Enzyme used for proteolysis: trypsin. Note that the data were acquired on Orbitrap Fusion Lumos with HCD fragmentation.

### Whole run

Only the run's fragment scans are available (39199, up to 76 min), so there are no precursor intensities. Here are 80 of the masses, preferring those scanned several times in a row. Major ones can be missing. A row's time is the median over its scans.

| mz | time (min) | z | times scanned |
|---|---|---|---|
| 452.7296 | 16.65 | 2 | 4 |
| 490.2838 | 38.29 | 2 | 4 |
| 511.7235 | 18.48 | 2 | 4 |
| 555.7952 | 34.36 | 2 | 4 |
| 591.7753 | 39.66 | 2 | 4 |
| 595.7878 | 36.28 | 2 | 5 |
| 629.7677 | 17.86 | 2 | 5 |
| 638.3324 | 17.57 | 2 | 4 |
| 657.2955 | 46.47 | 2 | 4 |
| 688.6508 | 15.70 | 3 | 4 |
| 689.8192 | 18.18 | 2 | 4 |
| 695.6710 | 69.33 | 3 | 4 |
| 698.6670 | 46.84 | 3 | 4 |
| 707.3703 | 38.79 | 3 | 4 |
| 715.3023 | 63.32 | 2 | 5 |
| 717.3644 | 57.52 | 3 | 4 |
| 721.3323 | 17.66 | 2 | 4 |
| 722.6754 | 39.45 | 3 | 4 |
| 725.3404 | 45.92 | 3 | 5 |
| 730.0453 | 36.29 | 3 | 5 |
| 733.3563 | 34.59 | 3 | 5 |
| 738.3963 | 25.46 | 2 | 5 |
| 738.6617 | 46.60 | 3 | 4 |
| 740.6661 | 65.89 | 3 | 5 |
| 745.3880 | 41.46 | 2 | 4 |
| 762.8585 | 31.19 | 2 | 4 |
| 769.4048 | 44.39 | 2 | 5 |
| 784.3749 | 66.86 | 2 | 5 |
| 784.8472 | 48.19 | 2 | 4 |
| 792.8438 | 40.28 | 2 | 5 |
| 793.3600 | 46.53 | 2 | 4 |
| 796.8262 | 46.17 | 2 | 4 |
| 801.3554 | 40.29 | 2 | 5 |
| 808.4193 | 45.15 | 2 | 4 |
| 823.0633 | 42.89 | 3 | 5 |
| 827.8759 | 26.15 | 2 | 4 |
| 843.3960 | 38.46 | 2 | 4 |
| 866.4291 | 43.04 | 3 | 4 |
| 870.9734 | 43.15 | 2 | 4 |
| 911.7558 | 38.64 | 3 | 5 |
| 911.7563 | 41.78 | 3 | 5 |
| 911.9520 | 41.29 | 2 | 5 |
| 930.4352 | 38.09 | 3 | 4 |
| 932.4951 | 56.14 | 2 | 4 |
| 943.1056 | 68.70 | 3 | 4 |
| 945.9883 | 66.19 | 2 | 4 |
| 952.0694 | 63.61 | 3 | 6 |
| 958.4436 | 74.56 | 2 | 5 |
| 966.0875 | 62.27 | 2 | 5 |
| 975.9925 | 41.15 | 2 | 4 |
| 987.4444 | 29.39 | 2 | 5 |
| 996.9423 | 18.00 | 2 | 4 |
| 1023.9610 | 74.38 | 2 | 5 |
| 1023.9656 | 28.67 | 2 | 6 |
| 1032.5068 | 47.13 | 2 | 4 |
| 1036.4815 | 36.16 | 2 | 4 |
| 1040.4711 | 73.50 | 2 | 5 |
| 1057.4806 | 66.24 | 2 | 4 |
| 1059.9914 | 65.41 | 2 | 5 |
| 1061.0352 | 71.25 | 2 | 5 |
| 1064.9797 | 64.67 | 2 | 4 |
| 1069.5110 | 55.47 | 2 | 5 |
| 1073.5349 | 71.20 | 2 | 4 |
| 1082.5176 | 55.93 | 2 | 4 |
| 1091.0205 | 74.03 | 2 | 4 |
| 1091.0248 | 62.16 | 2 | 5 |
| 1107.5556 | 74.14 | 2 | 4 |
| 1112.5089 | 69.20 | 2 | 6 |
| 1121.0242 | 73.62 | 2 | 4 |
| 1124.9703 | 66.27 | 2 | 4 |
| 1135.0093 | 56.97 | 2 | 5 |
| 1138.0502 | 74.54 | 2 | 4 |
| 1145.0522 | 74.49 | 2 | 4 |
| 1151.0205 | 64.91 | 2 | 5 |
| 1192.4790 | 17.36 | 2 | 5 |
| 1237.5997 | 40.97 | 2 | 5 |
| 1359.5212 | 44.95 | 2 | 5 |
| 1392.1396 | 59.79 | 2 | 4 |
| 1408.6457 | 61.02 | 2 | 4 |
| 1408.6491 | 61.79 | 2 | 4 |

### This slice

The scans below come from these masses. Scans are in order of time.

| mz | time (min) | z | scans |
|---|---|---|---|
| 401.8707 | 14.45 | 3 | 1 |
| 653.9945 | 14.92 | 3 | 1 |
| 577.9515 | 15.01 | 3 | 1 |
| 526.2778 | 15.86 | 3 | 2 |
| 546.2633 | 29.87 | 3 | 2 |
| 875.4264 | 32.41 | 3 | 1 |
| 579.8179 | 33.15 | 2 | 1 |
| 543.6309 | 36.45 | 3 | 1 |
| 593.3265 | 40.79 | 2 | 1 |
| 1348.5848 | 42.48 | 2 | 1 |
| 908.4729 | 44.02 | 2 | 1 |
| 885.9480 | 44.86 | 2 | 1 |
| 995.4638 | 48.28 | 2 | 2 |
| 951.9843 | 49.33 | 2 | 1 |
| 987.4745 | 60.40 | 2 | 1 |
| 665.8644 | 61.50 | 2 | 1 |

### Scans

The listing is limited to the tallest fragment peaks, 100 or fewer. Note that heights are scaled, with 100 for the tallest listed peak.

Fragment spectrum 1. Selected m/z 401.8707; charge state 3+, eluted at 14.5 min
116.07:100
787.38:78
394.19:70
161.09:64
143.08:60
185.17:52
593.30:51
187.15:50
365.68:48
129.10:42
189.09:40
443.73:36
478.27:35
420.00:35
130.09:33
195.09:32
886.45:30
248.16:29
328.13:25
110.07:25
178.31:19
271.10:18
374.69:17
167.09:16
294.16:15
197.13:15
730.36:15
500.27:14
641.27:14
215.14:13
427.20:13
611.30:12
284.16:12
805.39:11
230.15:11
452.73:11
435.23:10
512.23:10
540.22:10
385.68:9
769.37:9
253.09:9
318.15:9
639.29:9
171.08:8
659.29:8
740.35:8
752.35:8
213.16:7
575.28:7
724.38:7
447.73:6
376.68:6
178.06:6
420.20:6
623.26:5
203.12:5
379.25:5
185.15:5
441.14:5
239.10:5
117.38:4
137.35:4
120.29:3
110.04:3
Rank 1: [Acetyl]-M[Oxidation]KRHEM[Oxidation]VAK, strong
Peak annotations: 110.07 [immonium H], 129.10 [y1-H2O], 130.09 [y1-NH3], 318.15 [b2], 365.68 [y6(2+)], 443.73 [y7(2+)], 575.28 [y5-H2O], 593.30 [y5], 611.30 [b4], 730.36 [y6], 740.35 [b5], 886.45 [y7]

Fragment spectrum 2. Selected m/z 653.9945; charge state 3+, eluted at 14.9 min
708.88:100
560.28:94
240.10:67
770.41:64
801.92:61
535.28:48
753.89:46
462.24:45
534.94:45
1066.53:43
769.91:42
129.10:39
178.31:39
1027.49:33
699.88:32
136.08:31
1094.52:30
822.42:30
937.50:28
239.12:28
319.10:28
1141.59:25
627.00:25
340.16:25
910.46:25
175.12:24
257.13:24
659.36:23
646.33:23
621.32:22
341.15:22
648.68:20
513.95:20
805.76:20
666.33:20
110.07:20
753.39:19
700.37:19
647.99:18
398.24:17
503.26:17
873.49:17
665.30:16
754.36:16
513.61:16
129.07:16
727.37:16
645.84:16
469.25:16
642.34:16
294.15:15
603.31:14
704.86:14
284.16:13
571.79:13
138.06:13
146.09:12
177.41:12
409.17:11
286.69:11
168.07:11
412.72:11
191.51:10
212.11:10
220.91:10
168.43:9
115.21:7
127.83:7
Rank 1: QQTPPSQQQPLHQPAM[Oxidation]K, very strong
Peak annotations: 110.07 [immonium H], 129.10 [y1-H2O], 239.12 [b2-H2O], 240.10 [b2-NH3], 257.13 [b2], 294.15 [y2], 340.16 [b3-H2O], 341.15 [b3-NH3], 398.24 [y4-CH4SO], 462.24 [y4], 469.25 [y8(2+)], 534.94 [y14(3+)], 535.28 [y14(3+) 13C], 647.99 [precursor-H2O(3+)], 666.33 [int(PPSQQQ)], 704.86 [y12(2+)], 727.37 [y6], 753.39 [y13(2+)], 769.91 [y14-CH4SO(2+)], 770.41 [y14-CH4SO(2+) 13C], 801.92 [y14(2+)], 937.50 [y8]

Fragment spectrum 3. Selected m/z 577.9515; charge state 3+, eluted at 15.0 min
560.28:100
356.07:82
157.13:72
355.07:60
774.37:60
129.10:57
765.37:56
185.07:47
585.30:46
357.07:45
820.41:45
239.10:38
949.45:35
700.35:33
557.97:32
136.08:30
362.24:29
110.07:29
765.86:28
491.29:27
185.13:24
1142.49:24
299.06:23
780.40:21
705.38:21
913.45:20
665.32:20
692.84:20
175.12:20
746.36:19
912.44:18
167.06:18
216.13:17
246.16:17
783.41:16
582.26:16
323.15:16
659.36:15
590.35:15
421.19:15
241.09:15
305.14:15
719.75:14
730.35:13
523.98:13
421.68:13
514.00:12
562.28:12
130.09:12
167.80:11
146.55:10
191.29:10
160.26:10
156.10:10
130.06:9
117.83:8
Rank 1: ALERDPTEDDVESKK, very strong
Peak annotations: 129.10 [y1-H2O], 130.09 [y1-NH3], 157.13 [a2], 185.13 [b2], 362.24 [y3], 491.29 [y4], 585.30 [b5], 590.35 [y5], 665.32 [b6-NH3], 705.38 [y6], 765.37 [y13-H2O(2+)], 765.86 [y13-NH3(2+)], 774.37 [y13(2+)], 783.41 [b7], 820.41 [y7], 912.44 [b8], 949.45 [y8], 1142.49 [b10]

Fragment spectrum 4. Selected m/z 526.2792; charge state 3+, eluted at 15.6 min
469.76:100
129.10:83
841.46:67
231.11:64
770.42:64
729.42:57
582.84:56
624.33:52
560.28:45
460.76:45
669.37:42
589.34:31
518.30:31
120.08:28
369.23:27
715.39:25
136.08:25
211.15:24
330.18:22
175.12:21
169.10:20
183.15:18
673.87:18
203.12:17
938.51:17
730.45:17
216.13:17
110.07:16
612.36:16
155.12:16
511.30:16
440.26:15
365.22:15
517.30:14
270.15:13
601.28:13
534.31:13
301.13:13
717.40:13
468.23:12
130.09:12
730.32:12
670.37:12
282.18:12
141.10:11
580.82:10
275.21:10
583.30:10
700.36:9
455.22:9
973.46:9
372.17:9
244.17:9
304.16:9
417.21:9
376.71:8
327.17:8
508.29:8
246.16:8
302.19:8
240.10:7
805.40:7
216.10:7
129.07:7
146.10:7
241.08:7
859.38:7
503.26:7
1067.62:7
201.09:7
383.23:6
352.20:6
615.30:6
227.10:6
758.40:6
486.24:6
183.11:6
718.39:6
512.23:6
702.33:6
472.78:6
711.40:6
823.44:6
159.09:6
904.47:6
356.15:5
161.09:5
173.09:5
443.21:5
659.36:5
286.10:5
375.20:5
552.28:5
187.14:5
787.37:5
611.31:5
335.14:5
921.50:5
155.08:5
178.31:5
Rank 1: unknown

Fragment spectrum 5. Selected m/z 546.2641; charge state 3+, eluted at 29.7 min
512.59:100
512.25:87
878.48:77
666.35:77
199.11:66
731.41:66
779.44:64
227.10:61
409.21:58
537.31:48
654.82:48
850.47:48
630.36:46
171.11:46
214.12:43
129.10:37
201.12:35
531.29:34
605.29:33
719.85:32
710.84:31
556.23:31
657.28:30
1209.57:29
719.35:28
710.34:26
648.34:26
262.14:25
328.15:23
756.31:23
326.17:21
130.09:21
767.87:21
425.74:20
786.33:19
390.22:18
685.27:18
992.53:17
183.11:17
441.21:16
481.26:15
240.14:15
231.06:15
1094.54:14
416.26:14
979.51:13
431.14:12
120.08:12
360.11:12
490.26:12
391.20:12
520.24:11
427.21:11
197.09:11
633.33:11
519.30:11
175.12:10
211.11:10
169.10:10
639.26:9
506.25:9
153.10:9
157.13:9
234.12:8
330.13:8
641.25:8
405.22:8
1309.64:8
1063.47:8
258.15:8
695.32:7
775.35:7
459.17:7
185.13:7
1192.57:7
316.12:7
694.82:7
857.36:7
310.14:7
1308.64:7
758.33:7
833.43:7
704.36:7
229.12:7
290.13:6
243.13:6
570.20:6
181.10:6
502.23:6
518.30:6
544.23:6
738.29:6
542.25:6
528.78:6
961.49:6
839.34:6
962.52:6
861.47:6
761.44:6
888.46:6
Rank 1: TPEVDDEALEKFDK as its M+1 isotope, strong
Peak annotations: 120.08 [immonium F], 129.10 [y1-H2O], 130.09 [y1-NH3], 157.13 [int(AL-CO)], 171.11 [a2], 181.10 [b2-H2O], 185.13 [int(AL)], 199.11 [b2], 201.12 [int(EV-CO)], 211.11 [int(EV-H2O)], 227.10 [int(PE)], 229.12 [int(EV)], 231.06 [int(DD)], 240.14 [int(EK-H2O)], 243.13 [int(LE)], 258.15 [int(EK)], 262.14 [y2], 310.14 [b3-H2O], 316.12 [int(DEA)], 326.17 [int(PEV)], 328.15 [b3], 330.13 [int(VDD)], 360.11 [int(DDE)], 390.22 [y6(2+)], 391.20 [y3-H2O], 405.22 [int(EKF)], 409.21 [y3], 425.74 [y7(2+)], 431.14 [int(DDEA)], 459.17 [int(EVDD)], 481.26 [y8-H2O(2+)], 490.26 [y8(2+)], 512.25 [y13(3+)], 512.59 [y13(3+) 13C], 518.30 [int(LEKF)], 519.30 [y4-H2O], 520.24 [int(EKFD)], 537.31 [y4], 542.25 [b5], 556.23 [int(PEVDD)], 605.29 [y10(2+)], 639.26 [b6-H2O], 648.34 [y5-H2O], 654.82 [y11(2+)], 657.28 [b6], 666.35 [y5], 685.27 [int(PEVDDE)], 710.34 [y12-H2O(2+)], 710.84 [y12-H2O(2+) 13C], 719.35 [y12(2+)], 719.85 [y12(2+) 13C], 767.87 [y13(2+)], 779.44 [y6], 786.33 [b7], 839.34 [b8-H2O], 850.47 [y7], 857.36 [b8], 979.51 [y8], 1094.54 [y9], 1209.57 [y10], 1308.64 [y11], 1309.64 [y11 13C]
Likely also present: VNFTVDQIR [z=2] - 175.12 [y1], 214.12 [b2], 416.26 [y3], 531.29 [y4], 630.36 [y5], 731.41 [y6], 878.48 [y7], 992.53 [y8]

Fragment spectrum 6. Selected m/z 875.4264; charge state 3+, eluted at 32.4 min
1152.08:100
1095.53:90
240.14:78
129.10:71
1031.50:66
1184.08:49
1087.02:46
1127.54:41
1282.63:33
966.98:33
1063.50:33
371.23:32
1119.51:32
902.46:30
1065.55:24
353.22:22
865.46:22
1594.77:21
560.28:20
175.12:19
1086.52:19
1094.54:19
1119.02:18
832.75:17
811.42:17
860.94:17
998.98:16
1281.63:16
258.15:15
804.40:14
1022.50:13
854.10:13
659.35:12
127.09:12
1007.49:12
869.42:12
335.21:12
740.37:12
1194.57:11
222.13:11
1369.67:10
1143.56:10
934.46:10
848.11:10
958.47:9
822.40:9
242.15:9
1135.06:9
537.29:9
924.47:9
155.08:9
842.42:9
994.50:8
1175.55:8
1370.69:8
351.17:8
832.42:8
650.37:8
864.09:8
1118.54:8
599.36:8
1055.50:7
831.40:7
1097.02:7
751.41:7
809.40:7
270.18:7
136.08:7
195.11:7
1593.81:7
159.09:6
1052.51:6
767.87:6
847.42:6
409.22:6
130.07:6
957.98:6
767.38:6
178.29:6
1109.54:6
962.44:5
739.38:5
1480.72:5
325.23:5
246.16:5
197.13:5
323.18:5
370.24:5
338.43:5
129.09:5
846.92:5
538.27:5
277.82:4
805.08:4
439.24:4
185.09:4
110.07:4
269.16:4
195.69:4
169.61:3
Rank 1: EKLQEEM[Oxidation]LQREEAENTLQSFR, very strong
Peak annotations: 175.12 [y1], 240.14 [b2-H2O], 258.15 [b2], 353.22 [b3-H2O], 371.23 [b3], 409.22 [y3], 537.29 [y4], 650.37 [y5], 740.37 [y12(2+)], 751.41 [y6], 804.40 [y13(2+)], 854.10 [precursor-CH4SO(3+)], 860.94 [y14(2+)], 865.46 [y7], 869.42 [precursor-H2O(3+)], 902.46 [y15-CH4SO(2+)], 934.46 [y15(2+)], 966.98 [y16-CH4SO(2+)], 994.50 [y8], 998.98 [y16(2+)], 1031.50 [y17-CH4SO(2+)], 1063.50 [y17(2+)], 1065.55 [y9], 1095.53 [y18-CH4SO(2+)], 1118.54 [y18-H2O(2+)], 1119.02 [y18-NH3(2+)], 1127.54 [y18(2+)], 1152.08 [y19-CH4SO(2+)], 1175.55 [y19-NH3(2+)], 1184.08 [y19(2+)], 1194.57 [y10]

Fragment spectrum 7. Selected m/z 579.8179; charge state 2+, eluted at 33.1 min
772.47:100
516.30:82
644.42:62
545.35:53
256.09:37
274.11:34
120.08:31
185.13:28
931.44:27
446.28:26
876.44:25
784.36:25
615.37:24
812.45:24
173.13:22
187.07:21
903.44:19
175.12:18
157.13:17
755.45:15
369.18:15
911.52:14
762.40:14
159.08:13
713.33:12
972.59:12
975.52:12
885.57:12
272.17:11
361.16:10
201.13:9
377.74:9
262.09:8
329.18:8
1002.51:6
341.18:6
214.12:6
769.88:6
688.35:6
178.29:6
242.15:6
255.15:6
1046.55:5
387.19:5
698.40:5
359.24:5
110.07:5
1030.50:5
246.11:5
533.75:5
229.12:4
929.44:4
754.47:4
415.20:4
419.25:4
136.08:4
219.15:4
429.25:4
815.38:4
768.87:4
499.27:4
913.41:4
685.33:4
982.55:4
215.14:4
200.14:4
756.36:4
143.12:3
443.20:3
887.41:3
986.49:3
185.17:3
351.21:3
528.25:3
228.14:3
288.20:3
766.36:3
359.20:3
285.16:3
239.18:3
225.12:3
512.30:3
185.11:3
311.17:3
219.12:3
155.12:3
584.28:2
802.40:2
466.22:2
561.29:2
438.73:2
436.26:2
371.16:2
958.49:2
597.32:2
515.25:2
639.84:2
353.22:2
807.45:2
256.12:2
Rank 1: EGAERGLSAIR, strong
Peak annotations: 159.08 [a2], 175.12 [y1], 187.07 [b2], 288.20 [y2], 359.24 [y3], 429.25 [y4-NH3], 446.28 [y4], 754.47 [y7-H2O]

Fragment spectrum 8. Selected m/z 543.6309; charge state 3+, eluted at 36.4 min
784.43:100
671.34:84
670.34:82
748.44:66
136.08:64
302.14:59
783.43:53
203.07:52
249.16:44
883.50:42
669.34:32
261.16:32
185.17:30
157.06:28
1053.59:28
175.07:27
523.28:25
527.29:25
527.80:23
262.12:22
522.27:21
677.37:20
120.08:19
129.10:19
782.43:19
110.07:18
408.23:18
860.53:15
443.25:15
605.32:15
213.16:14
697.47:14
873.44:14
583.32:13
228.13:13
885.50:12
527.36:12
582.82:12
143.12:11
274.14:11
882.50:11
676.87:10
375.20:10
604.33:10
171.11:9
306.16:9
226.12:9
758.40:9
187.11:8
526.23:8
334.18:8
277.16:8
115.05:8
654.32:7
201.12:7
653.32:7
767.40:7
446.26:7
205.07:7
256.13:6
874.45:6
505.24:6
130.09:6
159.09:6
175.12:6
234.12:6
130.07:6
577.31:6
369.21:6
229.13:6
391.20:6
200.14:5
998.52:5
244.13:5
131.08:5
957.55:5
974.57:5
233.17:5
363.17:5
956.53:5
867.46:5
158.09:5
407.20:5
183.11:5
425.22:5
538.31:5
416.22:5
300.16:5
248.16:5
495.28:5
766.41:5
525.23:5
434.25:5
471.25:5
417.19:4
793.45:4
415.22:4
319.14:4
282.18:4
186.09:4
Rank 1: LYGLEPAHPLLYSR, very strong
Peak annotations: 110.07 [immonium H], 136.08 [immonium Y], 158.09 [y1-NH3], 175.12 [y1], 249.16 [a2], 277.16 [b2], 300.16 [int(GLE)], 306.16 [int(PAH)], 334.18 [b3], 425.22 [y3], 434.25 [y7-H2O(2+)], 443.25 [y7(2+)], 538.31 [y4], 582.82 [y10-H2O(2+)], 583.32 [y10-H2O(2+) 13C], 676.87 [y12(2+)], 748.44 [y6], 758.40 [y13(2+)], 885.50 [y7], 956.53 [y8], 1053.59 [y9]
Likely also present: LNYGIPAIVK [z=2] - 228.13 [b2], 391.20 [b3], 697.47 [y7], 860.53 [y8], 974.57 [y9]

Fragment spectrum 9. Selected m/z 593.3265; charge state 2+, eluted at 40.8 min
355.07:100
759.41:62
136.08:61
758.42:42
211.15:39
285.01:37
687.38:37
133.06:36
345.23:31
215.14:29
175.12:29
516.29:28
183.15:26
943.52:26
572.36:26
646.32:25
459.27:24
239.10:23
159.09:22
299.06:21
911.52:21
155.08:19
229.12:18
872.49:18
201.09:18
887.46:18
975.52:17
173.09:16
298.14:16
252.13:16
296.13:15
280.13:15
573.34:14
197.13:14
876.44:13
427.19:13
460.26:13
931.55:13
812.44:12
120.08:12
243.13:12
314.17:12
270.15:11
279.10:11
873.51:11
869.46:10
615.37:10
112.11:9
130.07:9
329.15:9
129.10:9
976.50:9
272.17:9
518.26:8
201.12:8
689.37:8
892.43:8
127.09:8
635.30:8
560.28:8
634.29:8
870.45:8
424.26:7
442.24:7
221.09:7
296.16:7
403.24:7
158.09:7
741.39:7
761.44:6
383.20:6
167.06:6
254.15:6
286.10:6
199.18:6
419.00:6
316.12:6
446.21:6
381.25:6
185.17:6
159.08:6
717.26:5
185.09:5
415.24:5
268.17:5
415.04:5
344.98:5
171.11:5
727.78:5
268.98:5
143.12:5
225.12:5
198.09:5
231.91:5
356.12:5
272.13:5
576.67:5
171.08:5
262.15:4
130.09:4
Rank 1: ELALLQDVER, very strong
Peak annotations: 158.09 [y1-NH3], 175.12 [y1], 215.14 [a2], 225.12 [b2-H2O], 243.13 [b2], 296.16 [b3-H2O], 314.17 [b3], 403.24 [y3], 518.26 [y4], 646.32 [y5], 741.39 [y6-H2O], 759.41 [y6], 872.49 [y7], 943.52 [y8]

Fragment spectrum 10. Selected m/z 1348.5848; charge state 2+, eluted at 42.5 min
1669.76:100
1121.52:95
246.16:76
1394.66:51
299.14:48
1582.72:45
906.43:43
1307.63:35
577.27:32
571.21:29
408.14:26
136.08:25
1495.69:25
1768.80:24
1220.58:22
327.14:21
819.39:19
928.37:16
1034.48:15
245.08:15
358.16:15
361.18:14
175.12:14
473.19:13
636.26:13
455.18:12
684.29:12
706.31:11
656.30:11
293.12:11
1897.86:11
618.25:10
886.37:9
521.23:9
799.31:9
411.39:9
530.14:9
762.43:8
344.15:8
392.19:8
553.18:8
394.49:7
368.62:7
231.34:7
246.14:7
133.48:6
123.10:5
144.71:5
Rank 1: YYEDLDEVSSTSSVSQSLESEDAR, very strong
Peak annotations: 136.08 [immonium Y], 175.12 [y1], 245.08 [int(ED)], 246.16 [y2], 293.12 [int(YE)], 299.14 [a2], 327.14 [b2], 344.15 [int(DLD)], 358.16 [int(EDL)], 361.18 [y3], 408.14 [int(YED)], 473.19 [y4-NH3], 521.23 [int(YEDL)], 553.18 [b4-H2O], 571.21 [b4], 577.27 [y5], 656.30 [a5], 684.29 [b5], 706.31 [y6], 799.31 [b6], 819.39 [y7], 906.43 [y8], 928.37 [b7], 1034.48 [y9], 1121.52 [y10], 1220.58 [y11], 1307.63 [y12], 1394.66 [y13], 1495.69 [y14], 1582.72 [y15], 1669.76 [y16], 1768.80 [y17], 1897.86 [y18]

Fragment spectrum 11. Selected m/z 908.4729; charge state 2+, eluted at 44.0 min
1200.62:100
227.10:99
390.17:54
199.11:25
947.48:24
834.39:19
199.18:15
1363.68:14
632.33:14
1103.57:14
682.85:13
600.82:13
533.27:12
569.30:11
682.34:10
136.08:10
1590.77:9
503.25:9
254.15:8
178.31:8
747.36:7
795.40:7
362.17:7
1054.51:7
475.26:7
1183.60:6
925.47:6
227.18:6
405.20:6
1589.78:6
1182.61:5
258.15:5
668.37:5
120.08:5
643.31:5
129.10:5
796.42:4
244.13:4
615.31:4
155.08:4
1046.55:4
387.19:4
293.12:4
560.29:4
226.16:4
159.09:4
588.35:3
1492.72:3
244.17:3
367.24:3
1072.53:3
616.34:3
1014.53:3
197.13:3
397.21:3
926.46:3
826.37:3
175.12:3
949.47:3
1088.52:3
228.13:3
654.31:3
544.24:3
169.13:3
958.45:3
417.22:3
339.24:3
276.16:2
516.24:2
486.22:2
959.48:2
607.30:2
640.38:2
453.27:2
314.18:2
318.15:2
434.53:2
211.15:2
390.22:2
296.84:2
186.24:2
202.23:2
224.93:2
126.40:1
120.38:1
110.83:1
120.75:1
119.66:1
Rank 1: LLPEYPGVLSDVQEEK, very strong
Peak annotations: 129.10 [y1-H2O], 136.08 [immonium Y], 155.08 [int(PG)], 199.11 [int(PE-CO)], 199.18 [a2], 211.15 [int(LP)], 227.10 [int(PE)], 227.18 [b2], 254.15 [int(PGV)], 258.15 [y2-H2O], 276.16 [y2], 293.12 [int(EY)], 318.15 [int(YPG)], 367.24 [int(PGVL)], 387.19 [y3-H2O], 390.17 [int(PEY)], 405.20 [y3], 417.22 [int(YPGV)], 453.27 [b4], 486.22 [int(VQEE)], 503.25 [int(LPEY)], 533.27 [y4], 544.24 [int(PEYPG)], 569.30 [int(PGVLSD)], 588.35 [a5], 600.82 [y11(2+)], 615.31 [y5-NH3], 616.34 [b5], 632.33 [y5], 643.31 [int(PEYPGV)], 682.34 [y12(2+)], 682.85 [y12(2+) 13C], 747.36 [y6], 795.40 [y14(2+)], 834.39 [y7], 947.48 [y8], 1046.55 [y9], 1103.57 [y10], 1182.61 [y11-H2O], 1183.60 [y11-NH3], 1200.62 [y11], 1363.68 [y12], 1492.72 [y13], 1589.78 [y14], 1590.77 [y14 13C]

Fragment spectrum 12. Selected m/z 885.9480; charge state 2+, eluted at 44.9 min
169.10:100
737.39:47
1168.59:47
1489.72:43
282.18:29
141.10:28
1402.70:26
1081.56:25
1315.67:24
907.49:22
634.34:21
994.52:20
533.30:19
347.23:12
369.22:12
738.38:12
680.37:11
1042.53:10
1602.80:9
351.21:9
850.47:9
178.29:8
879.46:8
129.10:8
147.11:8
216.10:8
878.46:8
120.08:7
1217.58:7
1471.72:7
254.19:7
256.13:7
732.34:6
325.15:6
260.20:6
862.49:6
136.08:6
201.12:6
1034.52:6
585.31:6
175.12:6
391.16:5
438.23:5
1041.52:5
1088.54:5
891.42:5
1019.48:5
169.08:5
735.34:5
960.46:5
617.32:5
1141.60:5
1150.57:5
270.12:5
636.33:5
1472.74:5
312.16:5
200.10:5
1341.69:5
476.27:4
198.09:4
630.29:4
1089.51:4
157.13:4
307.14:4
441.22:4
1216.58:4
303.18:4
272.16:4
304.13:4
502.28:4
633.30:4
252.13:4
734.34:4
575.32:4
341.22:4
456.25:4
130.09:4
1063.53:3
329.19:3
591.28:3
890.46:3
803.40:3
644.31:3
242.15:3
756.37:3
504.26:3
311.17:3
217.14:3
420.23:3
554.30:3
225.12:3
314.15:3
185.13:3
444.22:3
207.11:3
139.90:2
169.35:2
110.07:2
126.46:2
Rank 1: PAISSFSSSGIGFGESLK, very strong
Peak annotations: 120.08 [immonium F], 129.10 [y1-H2O], 130.09 [y1-NH3], 141.10 [a2], 147.11 [y1], 157.13 [int(AI-CO)], 169.10 [b2], 185.13 [int(AI)], 201.12 [int(IS)], 254.19 [a3], 260.20 [y2], 272.16 [int(AIS)], 282.18 [b3], 341.22 [a4], 347.23 [y3], 351.21 [b4-H2O], 369.22 [b4], 391.16 [int(GFGE)], 438.23 [b5-H2O], 456.25 [b5], 476.27 [y4], 533.30 [y5], 585.31 [b6-H2O], 680.37 [y6], 737.39 [y7], 850.47 [y8], 890.46 [y9-NH3], 907.49 [y9], 994.52 [y10], 1034.52 [b11], 1063.53 [y11-H2O], 1081.56 [y11], 1150.57 [y12-H2O], 1168.59 [y12], 1315.67 [y13], 1402.70 [y14], 1471.72 [y15-H2O], 1489.72 [y15], 1602.80 [y16]

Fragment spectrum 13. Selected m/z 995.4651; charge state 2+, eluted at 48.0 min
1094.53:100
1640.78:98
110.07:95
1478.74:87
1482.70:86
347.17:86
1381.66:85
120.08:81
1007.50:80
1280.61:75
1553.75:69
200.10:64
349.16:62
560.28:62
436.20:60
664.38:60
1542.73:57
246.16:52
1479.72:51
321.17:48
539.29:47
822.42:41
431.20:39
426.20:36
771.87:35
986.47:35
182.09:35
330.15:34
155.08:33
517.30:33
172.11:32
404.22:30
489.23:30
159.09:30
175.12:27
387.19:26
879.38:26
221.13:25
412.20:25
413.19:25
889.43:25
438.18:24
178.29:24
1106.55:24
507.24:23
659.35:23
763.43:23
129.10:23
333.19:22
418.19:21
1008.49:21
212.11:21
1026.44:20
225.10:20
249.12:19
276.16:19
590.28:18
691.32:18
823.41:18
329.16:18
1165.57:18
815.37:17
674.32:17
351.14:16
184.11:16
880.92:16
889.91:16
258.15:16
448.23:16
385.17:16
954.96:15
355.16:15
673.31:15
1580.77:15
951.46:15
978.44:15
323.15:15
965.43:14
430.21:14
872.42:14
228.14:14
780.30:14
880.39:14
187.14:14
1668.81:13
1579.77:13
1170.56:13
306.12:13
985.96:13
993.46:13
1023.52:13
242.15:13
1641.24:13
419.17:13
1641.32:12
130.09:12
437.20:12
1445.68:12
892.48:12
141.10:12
Rank 1: QAFTPSSTM[Oxidation]MEVFLQEK, strong; else QAFTPSSTMM[Oxidation]EVFLQEK, very weak
The fragments leave the site open.
Peak annotations for the first candidate: 120.08 [immonium F], 129.10 [y1-H2O], 130.09 [y1-NH3], 172.11 [a2], 182.09 [b2-H2O], 200.10 [b2], 258.15 [y2-H2O], 276.16 [y2], 329.16 [b3-H2O], 330.15 [b3-NH3], 347.17 [b3], 387.19 [y3-NH3], 404.22 [y3], 430.21 [b4-H2O], 431.20 [b4-NH3], 448.23 [b4], 517.30 [y4], 664.38 [y5], 763.43 [y6], 771.87 [y13(2+)], 892.48 [y7], 986.47 [precursor-H2O(2+)], 1023.52 [y8], 1170.56 [y9], 1445.68 [y12], 1478.74 [y13-CH4SO], 1542.73 [y13]

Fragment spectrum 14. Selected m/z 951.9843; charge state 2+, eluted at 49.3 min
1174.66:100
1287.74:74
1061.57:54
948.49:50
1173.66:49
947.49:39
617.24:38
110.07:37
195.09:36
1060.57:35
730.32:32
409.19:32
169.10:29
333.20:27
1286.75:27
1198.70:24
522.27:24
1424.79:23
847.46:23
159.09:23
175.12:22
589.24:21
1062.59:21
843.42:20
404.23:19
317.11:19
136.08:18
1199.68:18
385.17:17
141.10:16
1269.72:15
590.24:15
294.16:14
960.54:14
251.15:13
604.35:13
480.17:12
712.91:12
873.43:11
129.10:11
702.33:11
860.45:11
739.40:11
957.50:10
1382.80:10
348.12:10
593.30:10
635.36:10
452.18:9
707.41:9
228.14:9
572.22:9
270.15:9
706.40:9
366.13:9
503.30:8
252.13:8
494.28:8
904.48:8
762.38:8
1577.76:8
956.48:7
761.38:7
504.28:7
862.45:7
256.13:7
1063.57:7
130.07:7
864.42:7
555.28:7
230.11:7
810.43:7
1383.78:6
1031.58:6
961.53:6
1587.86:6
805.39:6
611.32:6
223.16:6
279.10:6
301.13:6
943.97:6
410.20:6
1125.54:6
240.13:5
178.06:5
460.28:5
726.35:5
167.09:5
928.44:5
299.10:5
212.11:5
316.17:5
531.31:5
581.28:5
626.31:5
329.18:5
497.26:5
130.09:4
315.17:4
Rank 1: DSNYHLLLSVQESLER, very strong
Peak annotations: 110.07 [immonium H], 136.08 [immonium Y], 175.12 [y1], 299.10 [b3-H2O], 315.17 [int(SVQ)], 317.11 [b3], 452.18 [a4], 480.17 [b4], 504.28 [y4], 522.27 [y9-NH3(2+)], 589.24 [a5], 617.24 [b5], 635.36 [y11-NH3(2+)], 730.32 [b6], 761.38 [y6], 843.42 [y7-NH3], 860.45 [y7], 947.49 [y8], 956.48 [b8], 1060.57 [y9], 1173.66 [y10], 1269.72 [y11-NH3], 1286.75 [y11]

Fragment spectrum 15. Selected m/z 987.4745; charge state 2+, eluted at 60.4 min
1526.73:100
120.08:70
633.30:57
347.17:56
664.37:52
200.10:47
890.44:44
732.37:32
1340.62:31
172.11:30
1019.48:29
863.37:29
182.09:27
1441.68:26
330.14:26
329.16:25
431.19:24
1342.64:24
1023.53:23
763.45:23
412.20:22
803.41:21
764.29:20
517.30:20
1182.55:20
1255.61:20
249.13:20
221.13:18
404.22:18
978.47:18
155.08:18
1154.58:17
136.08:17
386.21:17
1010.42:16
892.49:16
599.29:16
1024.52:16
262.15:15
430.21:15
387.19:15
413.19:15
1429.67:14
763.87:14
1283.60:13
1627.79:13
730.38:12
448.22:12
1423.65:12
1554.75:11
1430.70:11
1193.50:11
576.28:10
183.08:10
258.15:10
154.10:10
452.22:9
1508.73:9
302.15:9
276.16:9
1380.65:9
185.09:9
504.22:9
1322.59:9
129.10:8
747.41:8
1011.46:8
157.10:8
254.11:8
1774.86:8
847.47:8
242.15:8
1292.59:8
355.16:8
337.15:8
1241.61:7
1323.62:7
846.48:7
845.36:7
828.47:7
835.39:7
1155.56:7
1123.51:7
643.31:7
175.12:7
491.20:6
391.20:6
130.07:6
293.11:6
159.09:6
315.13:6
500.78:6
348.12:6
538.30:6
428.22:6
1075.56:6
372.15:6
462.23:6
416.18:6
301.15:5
Compared with scan 13, this peptide measures about 15.98 Da lighter. Recurring here: that scan's b4, y2, y3, y4, y5, y6, y7 and y8. Shifted by that mass, divided by the ion's charge: scan 13's y9 to 1154.58, y12 to 1429.67, y13 to 1526.73, y13(2+) to 763.87.
Rank 1: QAFTPSSTMMEVFLQEK, very strong
Peak annotations: 120.08 [immonium F], 129.10 [y1-H2O], 157.10 [int(PS-CO)], 172.11 [a2], 182.09 [b2-H2O], 183.08 [b2-NH3], 185.09 [int(PS)], 200.10 [b2], 221.13 [int(FT-CO)], 242.15 [int(LQ)], 249.13 [int(FT)], 258.15 [y2-H2O], 276.16 [y2], 329.16 [b3-H2O], 330.14 [b3-NH3], 347.17 [b3], 386.21 [y3-H2O], 387.19 [y3-NH3], 404.22 [y3], 430.21 [b4-H2O], 431.19 [b4-NH3], 448.22 [b4], 504.22 [int(PSSTM)], 517.30 [y4], 664.37 [y5], 763.45 [y6], 763.87 [y13(2+)], 892.49 [y7], 978.47 [precursor-H2O(2+)], 1023.53 [y8], 1154.58 [y9], 1193.50 [b11-H2O], 1255.61 [y10], 1292.59 [b12-H2O], 1342.64 [y11], 1429.67 [y12], 1508.73 [y13-H2O], 1526.73 [y13], 1627.79 [y14], 1774.86 [y15]

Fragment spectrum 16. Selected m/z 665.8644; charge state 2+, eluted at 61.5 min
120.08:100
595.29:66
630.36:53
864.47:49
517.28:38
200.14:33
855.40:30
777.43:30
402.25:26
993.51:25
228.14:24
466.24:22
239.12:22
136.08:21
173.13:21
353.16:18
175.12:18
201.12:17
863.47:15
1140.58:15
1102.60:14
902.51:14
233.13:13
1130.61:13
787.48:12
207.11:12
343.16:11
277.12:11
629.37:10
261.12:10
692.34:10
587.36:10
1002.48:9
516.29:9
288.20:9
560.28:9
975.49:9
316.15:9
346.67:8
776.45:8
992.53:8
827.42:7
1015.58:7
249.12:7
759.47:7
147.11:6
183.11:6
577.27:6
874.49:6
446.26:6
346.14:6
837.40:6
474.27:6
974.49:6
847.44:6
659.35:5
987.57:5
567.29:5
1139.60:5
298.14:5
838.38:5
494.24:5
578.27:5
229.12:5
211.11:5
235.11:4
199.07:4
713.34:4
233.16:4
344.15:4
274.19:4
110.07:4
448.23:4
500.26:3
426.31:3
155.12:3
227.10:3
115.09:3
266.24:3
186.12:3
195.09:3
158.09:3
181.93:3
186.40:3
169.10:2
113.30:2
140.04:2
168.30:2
Rank 1: SLDLDSIIAEVR, strong
Peak annotations: 158.09 [y1-NH3], 173.13 [a2], 175.12 [y1], 183.11 [b2-H2O], 201.12 [b2], 274.19 [y2], 298.14 [b3-H2O], 316.15 [b3], 474.27 [y4], 587.36 [y5], 787.48 [y7], 902.51 [y8], 1015.58 [y9], 1130.61 [y10]

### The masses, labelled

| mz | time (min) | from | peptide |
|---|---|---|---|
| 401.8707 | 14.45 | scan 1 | [Acetyl]-M[Oxidation]KRHEM[Oxidation]VAK |
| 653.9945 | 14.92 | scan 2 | QQTPPSQQQPLHQPAM[Oxidation]K |
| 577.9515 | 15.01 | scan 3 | ALERDPTEDDVESKK |
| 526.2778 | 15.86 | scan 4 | not assigned |
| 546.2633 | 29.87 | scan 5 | TPEVDDEALEKFDK as its M+1 isotope |
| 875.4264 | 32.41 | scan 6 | EKLQEEM[Oxidation]LQREEAENTLQSFR |
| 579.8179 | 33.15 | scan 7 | EGAERGLSAIR |
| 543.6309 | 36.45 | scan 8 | LYGLEPAHPLLYSR |
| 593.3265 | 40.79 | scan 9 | ELALLQDVER |
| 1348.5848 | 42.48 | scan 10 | YYEDLDEVSSTSSVSQSLESEDAR |
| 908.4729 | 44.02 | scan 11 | LLPEYPGVLSDVQEEK |
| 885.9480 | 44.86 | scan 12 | PAISSFSSSGIGFGESLK |
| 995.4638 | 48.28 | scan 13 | QAFTPSSTM[Oxidation]MEVFLQEK (site uncertain) |
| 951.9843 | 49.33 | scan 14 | DSNYHLLLSVQESLER |
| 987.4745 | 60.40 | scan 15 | QAFTPSSTMMEVFLQEK |
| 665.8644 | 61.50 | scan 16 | SLDLDSIIAEVR |